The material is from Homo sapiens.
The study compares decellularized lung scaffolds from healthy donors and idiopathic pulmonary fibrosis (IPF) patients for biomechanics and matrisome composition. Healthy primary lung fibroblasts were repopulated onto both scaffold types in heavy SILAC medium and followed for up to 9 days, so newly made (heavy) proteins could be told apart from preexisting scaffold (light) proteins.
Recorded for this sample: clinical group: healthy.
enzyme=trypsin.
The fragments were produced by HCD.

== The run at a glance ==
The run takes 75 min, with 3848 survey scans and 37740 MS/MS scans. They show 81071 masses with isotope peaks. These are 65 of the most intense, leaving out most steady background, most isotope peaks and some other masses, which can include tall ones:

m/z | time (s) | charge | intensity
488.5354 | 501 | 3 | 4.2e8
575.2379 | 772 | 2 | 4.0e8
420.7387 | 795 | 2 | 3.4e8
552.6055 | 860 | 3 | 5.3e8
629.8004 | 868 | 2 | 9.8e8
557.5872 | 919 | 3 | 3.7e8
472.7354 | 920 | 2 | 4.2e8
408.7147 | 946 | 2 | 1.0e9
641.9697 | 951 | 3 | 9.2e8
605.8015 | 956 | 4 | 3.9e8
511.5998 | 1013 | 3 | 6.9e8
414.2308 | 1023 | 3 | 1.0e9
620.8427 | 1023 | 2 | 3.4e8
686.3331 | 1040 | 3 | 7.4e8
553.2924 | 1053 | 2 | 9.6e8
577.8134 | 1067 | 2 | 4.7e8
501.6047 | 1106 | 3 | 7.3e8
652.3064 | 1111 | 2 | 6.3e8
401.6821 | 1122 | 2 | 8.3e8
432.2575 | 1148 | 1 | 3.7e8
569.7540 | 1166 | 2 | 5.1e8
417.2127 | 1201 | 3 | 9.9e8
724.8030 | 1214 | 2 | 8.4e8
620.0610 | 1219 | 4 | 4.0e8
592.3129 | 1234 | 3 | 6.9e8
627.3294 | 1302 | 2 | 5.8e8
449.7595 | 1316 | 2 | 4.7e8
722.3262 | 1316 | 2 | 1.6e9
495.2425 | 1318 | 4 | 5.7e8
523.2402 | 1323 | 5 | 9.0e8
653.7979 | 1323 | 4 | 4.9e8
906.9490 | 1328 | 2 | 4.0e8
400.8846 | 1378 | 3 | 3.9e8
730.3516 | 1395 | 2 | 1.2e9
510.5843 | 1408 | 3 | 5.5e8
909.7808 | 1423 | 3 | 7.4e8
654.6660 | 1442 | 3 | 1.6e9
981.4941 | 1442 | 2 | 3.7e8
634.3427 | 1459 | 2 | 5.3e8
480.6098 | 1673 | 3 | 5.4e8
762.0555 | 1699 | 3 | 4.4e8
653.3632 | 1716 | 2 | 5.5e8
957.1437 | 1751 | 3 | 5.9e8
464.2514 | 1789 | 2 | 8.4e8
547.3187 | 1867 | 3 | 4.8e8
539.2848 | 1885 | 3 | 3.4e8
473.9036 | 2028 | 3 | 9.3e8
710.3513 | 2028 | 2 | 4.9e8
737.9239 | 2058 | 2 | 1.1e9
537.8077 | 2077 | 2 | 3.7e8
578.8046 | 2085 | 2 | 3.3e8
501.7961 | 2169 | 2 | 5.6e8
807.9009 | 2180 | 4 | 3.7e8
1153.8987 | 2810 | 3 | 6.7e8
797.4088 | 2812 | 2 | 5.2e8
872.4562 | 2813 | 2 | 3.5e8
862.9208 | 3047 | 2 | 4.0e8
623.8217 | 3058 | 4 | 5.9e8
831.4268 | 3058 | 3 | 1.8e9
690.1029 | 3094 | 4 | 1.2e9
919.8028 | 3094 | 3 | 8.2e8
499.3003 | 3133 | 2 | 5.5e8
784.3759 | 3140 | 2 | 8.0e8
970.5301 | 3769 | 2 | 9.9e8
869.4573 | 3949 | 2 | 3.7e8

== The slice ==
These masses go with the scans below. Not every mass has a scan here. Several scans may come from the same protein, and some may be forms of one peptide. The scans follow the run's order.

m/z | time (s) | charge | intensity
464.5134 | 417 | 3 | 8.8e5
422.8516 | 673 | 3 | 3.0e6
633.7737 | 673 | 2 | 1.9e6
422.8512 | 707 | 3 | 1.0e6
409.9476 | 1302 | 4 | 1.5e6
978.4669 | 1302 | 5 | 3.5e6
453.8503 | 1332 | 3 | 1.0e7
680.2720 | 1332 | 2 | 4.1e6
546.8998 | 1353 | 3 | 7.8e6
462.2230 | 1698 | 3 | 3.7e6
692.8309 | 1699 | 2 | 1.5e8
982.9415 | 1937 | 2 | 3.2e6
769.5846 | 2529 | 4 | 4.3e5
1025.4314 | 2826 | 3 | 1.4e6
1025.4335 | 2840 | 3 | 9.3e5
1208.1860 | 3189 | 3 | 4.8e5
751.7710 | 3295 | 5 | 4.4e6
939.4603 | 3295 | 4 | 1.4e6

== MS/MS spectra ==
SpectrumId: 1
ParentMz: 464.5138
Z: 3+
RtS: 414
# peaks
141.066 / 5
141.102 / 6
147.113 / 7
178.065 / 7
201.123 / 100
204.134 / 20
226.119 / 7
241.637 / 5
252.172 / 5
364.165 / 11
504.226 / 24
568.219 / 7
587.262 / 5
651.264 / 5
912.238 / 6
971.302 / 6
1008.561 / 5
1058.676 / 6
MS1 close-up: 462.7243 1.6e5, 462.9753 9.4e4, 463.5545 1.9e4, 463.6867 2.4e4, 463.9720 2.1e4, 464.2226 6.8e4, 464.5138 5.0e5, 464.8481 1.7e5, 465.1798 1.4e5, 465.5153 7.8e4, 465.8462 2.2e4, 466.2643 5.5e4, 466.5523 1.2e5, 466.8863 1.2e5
Peak annotations: y1 at 147.113, y2 at 204.134, y3 at 364.165, y5 at 568.219, y5-64 at 504.226, y6-64 at 651.264, a2 at 201.123
Top candidate: DLKC(+57.02)C(+57.02)M(+15.99)GM(+15.99)C(+57.02)GK
ID confidence: 90%
Runners-up: none

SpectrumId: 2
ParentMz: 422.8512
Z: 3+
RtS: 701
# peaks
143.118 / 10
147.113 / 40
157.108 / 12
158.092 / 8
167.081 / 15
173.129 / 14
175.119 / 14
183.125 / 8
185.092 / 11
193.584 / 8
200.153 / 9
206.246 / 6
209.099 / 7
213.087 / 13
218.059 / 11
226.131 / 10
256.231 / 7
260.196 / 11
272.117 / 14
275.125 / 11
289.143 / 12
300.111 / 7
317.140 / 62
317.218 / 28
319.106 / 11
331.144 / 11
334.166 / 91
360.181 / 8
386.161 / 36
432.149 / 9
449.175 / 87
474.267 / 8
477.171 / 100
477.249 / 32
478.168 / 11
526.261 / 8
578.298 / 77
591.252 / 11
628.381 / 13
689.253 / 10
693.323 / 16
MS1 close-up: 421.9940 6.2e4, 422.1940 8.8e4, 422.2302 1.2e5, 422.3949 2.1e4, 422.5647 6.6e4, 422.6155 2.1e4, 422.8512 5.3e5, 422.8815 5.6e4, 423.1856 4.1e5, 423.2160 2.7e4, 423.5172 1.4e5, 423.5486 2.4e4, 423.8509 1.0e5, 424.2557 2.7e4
Peak annotations: y1 at 147.113, y2 at 260.196, y3 at 317.218, y4 at 477.249, y5 at 578.298, y6 at 693.323, b2 at 317.140, b3 at 477.171, b5 at 689.253, b2-17 at 300.111, a2 at 289.143, a3 at 449.175, internal PD-28 at 185.092, internal PD at 213.087, internal C(+57.02)G at 218.059, internal TC(+57.02)G at 319.106, internal C(+57.02)GI at 331.144
Top candidate: RC(+57.02)C(+57.02)PDTC(+57.02)GIK
ID confidence: 99%
Runners-up: none

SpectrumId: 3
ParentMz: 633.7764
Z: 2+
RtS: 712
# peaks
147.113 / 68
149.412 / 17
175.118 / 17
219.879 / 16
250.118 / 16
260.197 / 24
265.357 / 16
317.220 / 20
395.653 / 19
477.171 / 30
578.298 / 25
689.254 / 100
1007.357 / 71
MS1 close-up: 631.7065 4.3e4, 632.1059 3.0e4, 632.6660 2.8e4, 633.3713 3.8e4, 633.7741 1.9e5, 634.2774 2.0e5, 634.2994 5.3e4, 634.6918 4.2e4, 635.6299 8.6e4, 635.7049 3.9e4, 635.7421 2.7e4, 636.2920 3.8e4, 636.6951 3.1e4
Same neutral mass as scan 2, in a different charge state and at about the same time. The peaks in common include that scan's b3, b5, y1, y2, y3 and y5.
Peak annotations: y1 at 147.113, y2 at 260.197, y3 at 317.220, y5 at 578.298, b3 at 477.171, b5 at 689.254, b6^2+ at 395.653, b8 at 1007.357
Top candidate: RC(+57.02)C(+57.02)PDTC(+57.02)GIK
ID confidence: 99%
Runners-up: none

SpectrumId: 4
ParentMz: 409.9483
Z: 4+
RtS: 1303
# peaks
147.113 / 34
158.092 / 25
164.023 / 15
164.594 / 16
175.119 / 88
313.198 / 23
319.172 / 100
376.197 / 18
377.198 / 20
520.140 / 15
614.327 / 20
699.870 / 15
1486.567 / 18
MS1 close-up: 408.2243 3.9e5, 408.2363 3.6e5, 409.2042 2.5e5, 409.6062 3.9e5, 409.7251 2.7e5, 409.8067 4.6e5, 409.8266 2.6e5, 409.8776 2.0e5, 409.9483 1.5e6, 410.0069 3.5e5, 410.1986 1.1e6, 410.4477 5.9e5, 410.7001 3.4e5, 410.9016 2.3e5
Peak annotations: y1 at 175.119, y3 at 319.172, b3 at 313.198, b6 at 614.327, b7^2+ at 376.197, y1-17 at 158.092
Top candidate: RGVVSDHC(+57.02)YPFSGR
ID confidence: 90%
Runners-up: none

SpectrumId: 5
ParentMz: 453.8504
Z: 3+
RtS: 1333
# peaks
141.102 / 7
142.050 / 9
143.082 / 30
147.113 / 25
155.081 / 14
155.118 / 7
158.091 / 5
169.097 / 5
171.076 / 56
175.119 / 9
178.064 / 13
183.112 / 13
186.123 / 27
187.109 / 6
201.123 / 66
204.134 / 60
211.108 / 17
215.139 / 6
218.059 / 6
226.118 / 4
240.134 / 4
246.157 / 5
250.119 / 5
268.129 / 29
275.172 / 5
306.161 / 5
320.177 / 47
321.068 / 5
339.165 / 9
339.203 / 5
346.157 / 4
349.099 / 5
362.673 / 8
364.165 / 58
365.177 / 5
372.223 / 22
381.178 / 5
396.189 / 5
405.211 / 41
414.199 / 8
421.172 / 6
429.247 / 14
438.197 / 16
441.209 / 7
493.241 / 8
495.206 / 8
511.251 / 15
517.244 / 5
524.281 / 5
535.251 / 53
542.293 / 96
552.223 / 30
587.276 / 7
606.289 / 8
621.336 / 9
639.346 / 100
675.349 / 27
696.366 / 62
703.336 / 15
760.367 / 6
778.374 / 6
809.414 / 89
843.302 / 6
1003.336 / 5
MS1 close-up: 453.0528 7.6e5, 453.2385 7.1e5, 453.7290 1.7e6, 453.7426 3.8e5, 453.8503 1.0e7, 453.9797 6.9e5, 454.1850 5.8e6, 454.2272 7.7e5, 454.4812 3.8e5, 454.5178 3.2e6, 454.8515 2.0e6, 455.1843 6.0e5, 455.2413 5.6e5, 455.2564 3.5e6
Compared with scan 1, this peptide measures about 31.99 Da lighter. Shared peaks include scan 1's y1, y2 and y3.
Peak annotations: y1 at 147.113, y2 at 204.134, y3 at 364.165, y4 at 495.206, y5 at 552.223, y7 at 843.302, y8 at 1003.336, b4 at 517.244, y2-18 at 186.123, y2-17 at 187.109, y3-18 at 346.157, b2-18 at 211.108, b3-18 at 339.203, b4-18^2+ at 250.119, a2 at 201.123, internal C(+57.02)MG at 349.099
Top candidate: DLKC(+57.02)C(+57.02)MGMC(+57.02)GK
ID confidence: 99%
Runners-up: none

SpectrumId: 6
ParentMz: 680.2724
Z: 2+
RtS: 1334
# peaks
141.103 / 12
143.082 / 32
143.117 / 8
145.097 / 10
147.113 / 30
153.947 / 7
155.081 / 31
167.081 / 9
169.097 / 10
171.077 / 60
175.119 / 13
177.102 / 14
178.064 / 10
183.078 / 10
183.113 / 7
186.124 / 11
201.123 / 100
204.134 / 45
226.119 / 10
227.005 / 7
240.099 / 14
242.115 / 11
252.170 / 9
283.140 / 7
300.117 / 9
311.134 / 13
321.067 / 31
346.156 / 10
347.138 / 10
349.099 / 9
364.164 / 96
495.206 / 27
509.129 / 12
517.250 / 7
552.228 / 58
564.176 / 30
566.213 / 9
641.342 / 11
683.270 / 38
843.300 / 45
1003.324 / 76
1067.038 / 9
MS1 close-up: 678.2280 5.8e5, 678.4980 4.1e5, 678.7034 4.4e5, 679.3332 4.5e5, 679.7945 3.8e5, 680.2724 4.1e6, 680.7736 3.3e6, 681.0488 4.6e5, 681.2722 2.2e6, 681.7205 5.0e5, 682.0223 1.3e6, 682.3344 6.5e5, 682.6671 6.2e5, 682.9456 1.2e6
Same neutral mass as scan 5, at another charge and at about the same time. Recurring here: scan 5's b4, y1, y2, y3, y4, y5, y7 and y8.
Peak annotations: y1 at 147.113, y2 at 204.134, y3 at 364.164, y4 at 495.206, y5 at 552.228, y6 at 683.270, y7 at 843.300, y8 at 1003.324, y9^2+ at 566.213, b4 at 517.250, y2-18 at 186.124, y3-18 at 346.156, y3-17 at 347.138, a2 at 201.123, internal C(+57.02)C(+57.02) at 321.067, internal C(+57.02)MG at 349.099, internal C(+57.02)C(+57.02)MG at 509.129
Top candidate: DLKC(+57.02)C(+57.02)MGMC(+57.02)GK
ID confidence: 99%
Runners-up: none

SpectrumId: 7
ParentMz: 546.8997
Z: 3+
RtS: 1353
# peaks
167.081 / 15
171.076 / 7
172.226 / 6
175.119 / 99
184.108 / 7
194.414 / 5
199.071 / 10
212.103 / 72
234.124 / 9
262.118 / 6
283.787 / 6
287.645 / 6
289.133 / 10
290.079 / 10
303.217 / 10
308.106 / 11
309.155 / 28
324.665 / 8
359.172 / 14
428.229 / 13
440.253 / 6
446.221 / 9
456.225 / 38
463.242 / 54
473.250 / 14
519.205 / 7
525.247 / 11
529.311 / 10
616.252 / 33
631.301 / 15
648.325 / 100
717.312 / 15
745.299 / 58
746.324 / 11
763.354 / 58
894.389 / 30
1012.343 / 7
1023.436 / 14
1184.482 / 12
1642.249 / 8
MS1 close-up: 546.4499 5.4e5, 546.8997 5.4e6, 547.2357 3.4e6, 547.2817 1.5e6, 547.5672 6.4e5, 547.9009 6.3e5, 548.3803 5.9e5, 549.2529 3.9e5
Peak annotations: y1 at 175.119, y2 at 303.217, y3 at 463.242, y5 at 648.325, y5^2+ at 324.665, y6 at 763.354, y7 at 894.389, y8 at 1023.436, b3 at 309.155, b4 at 456.225, b5 at 616.252, b6 at 745.299, y3-17 at 446.221, y4-17^2+ at 287.645, y5-17 at 631.301, y6-17 at 746.324, a4 at 428.229, internal PN-28 at 184.108, internal PN at 212.103, internal NF-28 at 234.124, internal NF at 262.118, internal C(+57.02)K at 289.133, internal C(+57.02)E at 290.079, internal FC(+57.02) at 308.106, internal PNF at 359.172, internal PNFC(+57.02) at 519.205
Top candidate: PPNFC(+57.02)EMDGQC(+57.02)KR
ID confidence: 99%
Runners-up: none

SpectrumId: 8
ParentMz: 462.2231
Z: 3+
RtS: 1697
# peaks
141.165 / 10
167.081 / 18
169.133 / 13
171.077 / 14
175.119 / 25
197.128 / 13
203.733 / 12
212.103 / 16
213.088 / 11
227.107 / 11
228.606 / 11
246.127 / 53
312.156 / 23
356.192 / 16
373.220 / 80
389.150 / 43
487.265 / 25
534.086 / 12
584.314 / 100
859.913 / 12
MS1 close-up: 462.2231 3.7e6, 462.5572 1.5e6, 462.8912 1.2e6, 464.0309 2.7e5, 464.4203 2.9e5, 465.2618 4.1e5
Peak annotations: y1 at 175.119, y3 at 373.220, y4 at 487.265, y5 at 584.314, b3 at 389.150, y3-17 at 356.192, a2 at 246.127, internal PV-28 at 169.133, internal PV at 197.128, internal PN at 212.103, internal DP at 213.088, internal DPV at 312.156
Top candidate: C(+57.02)LDPVDTPNPTR
ID confidence: 90%
Runners-up: none

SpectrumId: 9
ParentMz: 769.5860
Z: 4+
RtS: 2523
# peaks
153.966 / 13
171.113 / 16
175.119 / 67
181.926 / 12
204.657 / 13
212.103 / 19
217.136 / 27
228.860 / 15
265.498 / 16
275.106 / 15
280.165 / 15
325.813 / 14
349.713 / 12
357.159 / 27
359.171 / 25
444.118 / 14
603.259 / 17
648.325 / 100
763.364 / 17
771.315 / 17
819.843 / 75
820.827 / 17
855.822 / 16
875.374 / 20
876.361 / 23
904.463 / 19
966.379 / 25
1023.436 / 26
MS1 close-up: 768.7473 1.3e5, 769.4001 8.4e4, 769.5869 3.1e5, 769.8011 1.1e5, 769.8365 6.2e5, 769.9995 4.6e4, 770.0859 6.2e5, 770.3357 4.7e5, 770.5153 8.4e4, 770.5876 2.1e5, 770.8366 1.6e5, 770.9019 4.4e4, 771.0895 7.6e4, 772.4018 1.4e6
Compared with scan 7, the neutral mass is about 1436.64 Da heavier. Recurring here: that scan's y1, y5 and y8.
Peak annotations: y1 at 175.119, y5 at 648.325, y8 at 1023.436, y12^2+ at 771.315, y13^2+ at 819.843, b3 at 357.159, b8 at 966.379, b5-18 at 603.259, internal NP at 212.103, internal PNF at 359.171
Top candidate: C(+57.02)PVTYGQC(+57.02)LMLNPPNFC(+57.02)EMDGQC(+57.02)KR
ID confidence: 90%
Runners-up: none

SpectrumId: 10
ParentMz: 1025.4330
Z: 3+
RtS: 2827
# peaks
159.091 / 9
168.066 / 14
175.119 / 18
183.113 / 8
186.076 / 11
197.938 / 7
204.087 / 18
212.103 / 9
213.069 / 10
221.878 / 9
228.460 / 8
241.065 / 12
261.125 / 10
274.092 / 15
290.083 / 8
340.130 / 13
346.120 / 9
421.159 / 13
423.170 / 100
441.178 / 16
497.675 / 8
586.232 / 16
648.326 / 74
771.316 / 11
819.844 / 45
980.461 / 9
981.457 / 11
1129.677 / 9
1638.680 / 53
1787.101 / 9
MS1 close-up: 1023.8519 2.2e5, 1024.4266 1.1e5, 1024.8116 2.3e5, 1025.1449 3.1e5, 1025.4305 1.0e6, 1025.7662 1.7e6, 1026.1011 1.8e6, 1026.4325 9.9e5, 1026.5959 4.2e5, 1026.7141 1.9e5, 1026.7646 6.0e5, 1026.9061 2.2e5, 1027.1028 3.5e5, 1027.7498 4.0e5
Peak annotations: y1 at 175.119, y5 at 648.326, y12^2+ at 771.316, y13 at 1638.680, y13^2+ at 819.844, b2 at 241.065, b3 at 340.130, b4 at 441.178, b4-18 at 423.170, b5-18 at 586.232, a2 at 213.069, internal NP at 212.103, internal LM(+15.99) at 261.125, internal GQC(+57.02) at 346.120, internal C(+57.02)LM(+15.99) at 421.159
Top candidate: C(+39.99)PVTYGQC(+57.02)LM(+15.99)LNPPNFC(+57.02)EMDGQC(+57.02)KR
ID confidence: 40%
Runners-up: none

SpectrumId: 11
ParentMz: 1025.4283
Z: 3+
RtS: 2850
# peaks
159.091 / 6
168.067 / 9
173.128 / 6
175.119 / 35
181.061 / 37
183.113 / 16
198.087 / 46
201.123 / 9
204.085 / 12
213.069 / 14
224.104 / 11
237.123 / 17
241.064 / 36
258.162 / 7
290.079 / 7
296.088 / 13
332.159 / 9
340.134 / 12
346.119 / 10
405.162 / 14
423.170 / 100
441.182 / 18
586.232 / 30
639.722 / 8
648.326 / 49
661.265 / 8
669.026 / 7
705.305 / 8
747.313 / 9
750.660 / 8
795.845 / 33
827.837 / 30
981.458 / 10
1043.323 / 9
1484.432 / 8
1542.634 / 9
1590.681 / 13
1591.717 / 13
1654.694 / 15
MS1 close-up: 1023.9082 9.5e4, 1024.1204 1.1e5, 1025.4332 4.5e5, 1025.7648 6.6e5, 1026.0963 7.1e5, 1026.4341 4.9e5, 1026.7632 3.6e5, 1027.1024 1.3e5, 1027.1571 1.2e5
Peak annotations: y1 at 175.119, y5 at 648.326, y13 at 1654.694, y13^2+ at 827.837, b2 at 241.064, b3 at 340.134, b4 at 441.182, b6 at 661.265, y13-64 at 1590.681, y13-64^2+ at 795.845, b4-18 at 423.170, b5-18 at 586.232, a2 at 213.069, internal VT-28 at 173.128, internal VT-18 at 183.113, internal VT at 201.123, internal C(+57.02)E at 290.079, internal GQC(+57.02) at 346.119, internal C(+57.02)LM at 405.162
Top candidate: C(+39.99)PVTYGQC(+57.02)LMLNPPNFC(+57.02)EM(+15.99)DGQC(+57.02)KR
ID confidence: 20%
Runners-up: C(+39.99)PVTYGQC(+57.02)LMLNP(+15.99)PNFC(+57.02)EMDGQC(+57.02)KR, 10%; C(+39.99)PVTYGQC(+57.02)LMLNPP(+15.99)NFC(+57.02)EMDGQC(+57.02)KR, 10%
Too few site-determining ions to place the modification firmly.

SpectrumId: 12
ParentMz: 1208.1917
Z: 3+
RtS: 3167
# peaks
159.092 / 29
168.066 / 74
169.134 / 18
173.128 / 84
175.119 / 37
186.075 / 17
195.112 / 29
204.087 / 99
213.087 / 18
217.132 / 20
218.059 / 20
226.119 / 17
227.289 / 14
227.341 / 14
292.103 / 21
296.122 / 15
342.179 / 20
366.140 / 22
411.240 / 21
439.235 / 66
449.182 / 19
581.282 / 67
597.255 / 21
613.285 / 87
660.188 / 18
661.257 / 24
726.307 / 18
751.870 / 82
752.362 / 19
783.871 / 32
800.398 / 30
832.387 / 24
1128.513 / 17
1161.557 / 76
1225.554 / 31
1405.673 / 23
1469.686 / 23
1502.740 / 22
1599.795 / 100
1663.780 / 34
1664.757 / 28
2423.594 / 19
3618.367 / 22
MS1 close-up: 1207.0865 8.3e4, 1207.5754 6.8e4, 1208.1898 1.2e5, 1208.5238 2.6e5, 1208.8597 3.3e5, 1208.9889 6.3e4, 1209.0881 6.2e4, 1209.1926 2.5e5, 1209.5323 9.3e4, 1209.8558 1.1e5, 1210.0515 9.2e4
Peak annotations: y1 at 175.119, y10 at 1128.513, y11 at 1225.554, y11^2+ at 613.285, y13 at 1469.686, y14^2+ at 783.871, y15 at 1663.780, y15^2+ at 832.387, y7-64 at 726.307, y11-64 at 1161.557, y11-64^2+ at 581.282, y13-64 at 1405.673, y14-64 at 1502.740, y14-64^2+ at 751.870, y15-64 at 1599.795, y15-64^2+ at 800.398, a2 at 173.128, internal PPF at 342.179, internal PPPF at 439.235, internal DFW at 449.182, imm W at 159.092
Top candidate: TVSDC(+57.02)C(+57.02)PDFWDFC(+57.02)LGVPPPFPPIQGC(+57.02)M(+15.99)HGGR
ID confidence: 25%
Runners-up: TVSDC(+57.02)C(+57.02)PDFWDFC(+57.02)LGVPPPFPP(+15.99)IQGC(+57.02)MHGGR, 10%
Too few site-determining ions to place the modification firmly.

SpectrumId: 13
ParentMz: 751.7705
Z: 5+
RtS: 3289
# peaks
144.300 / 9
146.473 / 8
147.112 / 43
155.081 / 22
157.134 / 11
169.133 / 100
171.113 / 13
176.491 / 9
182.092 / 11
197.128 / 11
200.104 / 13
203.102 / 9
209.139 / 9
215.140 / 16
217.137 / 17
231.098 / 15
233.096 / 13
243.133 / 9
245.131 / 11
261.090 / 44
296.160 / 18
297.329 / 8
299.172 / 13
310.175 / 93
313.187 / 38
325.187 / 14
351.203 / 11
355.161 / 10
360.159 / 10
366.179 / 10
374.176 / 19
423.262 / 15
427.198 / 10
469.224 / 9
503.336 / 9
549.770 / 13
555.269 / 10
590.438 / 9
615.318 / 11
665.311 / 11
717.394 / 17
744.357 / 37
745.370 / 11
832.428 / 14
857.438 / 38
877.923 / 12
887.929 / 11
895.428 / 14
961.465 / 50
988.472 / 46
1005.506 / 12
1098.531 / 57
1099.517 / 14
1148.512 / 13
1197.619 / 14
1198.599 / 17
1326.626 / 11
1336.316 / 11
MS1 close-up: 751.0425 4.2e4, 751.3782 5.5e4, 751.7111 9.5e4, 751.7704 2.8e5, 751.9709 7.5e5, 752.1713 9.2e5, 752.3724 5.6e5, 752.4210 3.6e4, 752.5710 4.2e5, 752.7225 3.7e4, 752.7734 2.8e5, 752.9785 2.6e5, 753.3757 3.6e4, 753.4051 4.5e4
Peak annotations: y1 at 147.112, y2 at 310.175, y3 at 423.262, y5 at 717.394, y6 at 832.428, y7 at 961.465, y8 at 1098.531, y8^2+ at 549.770, y10 at 1326.626, b2 at 171.113, b6 at 615.318, b7 at 744.357, b8 at 857.438, b9 at 988.472, b13^2+ at 745.370, b16^2+ at 895.428, b4-17 at 355.161, internal GP at 155.081, internal PV-28 at 169.133, internal PV at 197.128, internal QA at 200.104, internal EI-28 at 215.140, internal IM-28 at 217.137, internal ME-28 at 233.096, internal EI at 243.133, internal IM at 245.131, internal ME at 261.090, internal VQA at 299.172, internal QAL at 313.187, internal PVQ at 325.187, internal MEV at 360.159, internal EVH at 366.179, internal EIM at 374.176
Top candidate: LGSNDKEIMKELMENGPVQALMEVHEDFFLYK
ID confidence: 90%
Runners-up: none

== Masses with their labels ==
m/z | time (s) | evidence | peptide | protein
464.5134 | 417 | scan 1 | DLKC(+57.02)C(+57.02)M(+15.99)GM(+15.99)C(+57.02)GK | SLPI
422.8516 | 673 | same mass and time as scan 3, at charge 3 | RC(+57.02)C(+57.02)PDTC(+57.02)GIK | SLPI
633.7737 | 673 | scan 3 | RC(+57.02)C(+57.02)PDTC(+57.02)GIK | SLPI
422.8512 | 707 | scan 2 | RC(+57.02)C(+57.02)PDTC(+57.02)GIK | SLPI
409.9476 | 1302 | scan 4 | RGVVSDHC(+57.02)YPFSGR | TINAGL1
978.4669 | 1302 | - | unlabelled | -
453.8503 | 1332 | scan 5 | DLKC(+57.02)C(+57.02)MGMC(+57.02)GK | SLPI
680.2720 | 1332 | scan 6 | DLKC(+57.02)C(+57.02)MGMC(+57.02)GK | SLPI
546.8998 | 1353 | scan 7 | PPNFC(+57.02)EMDGQC(+57.02)KR | SLPI
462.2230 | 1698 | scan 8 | C(+57.02)LDPVDTPNPTR | SLPI
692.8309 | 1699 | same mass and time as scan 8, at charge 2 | C(+57.02)LDPVDTPNPTR | SLPI
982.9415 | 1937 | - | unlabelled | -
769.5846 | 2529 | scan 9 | C(+57.02)PVTYGQC(+57.02)LMLNPPNFC(+57.02)EMDGQC(+57.02)KR | SLPI
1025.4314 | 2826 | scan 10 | C(+39.99)PVTYGQC(+57.02)LM(+15.99)LNPPNFC(+57.02)EMDGQC(+57.02)KR (only a guess) | SLPI, if the peptide is right
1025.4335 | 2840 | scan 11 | C(+39.99)PVTYGQC(+57.02)LMLNPPNFC(+57.02)EM(+15.99)DGQC(+57.02)KR (only a guess) | SLPI, if the peptide is right
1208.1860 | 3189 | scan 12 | TVSDC(+57.02)C(+57.02)PDFWDFC(+57.02)LGVPPPFPPIQGC(+57.02)M(+15.99)HGGR (only a guess) | TINAGL1, if the peptide is right
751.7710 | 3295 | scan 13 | LGSNDKEIMKELMENGPVQALMEVHEDFFLYK | TINAGL1
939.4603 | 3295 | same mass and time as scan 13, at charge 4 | LGSNDKEIMKELMENGPVQALMEVHEDFFLYK | TINAGL1

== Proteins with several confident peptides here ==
- Scans 1, 2, 3, 5, 6, 7, 8 and 9: 5 peptides of Antileukoproteinase (SLPI, P03973). These scans cover residues 62-83 and 89-124 of its 132 residues. Scans 10 and 11 may belong here too.
- Scans 4 and 13: 2 peptides of Tubulointerstitial nephritis antigen-like (TINAGL1, Q9GZM7). These scans cover residues 285-298 and 346-377 of its 467 residues. Scan 12 may belong here too.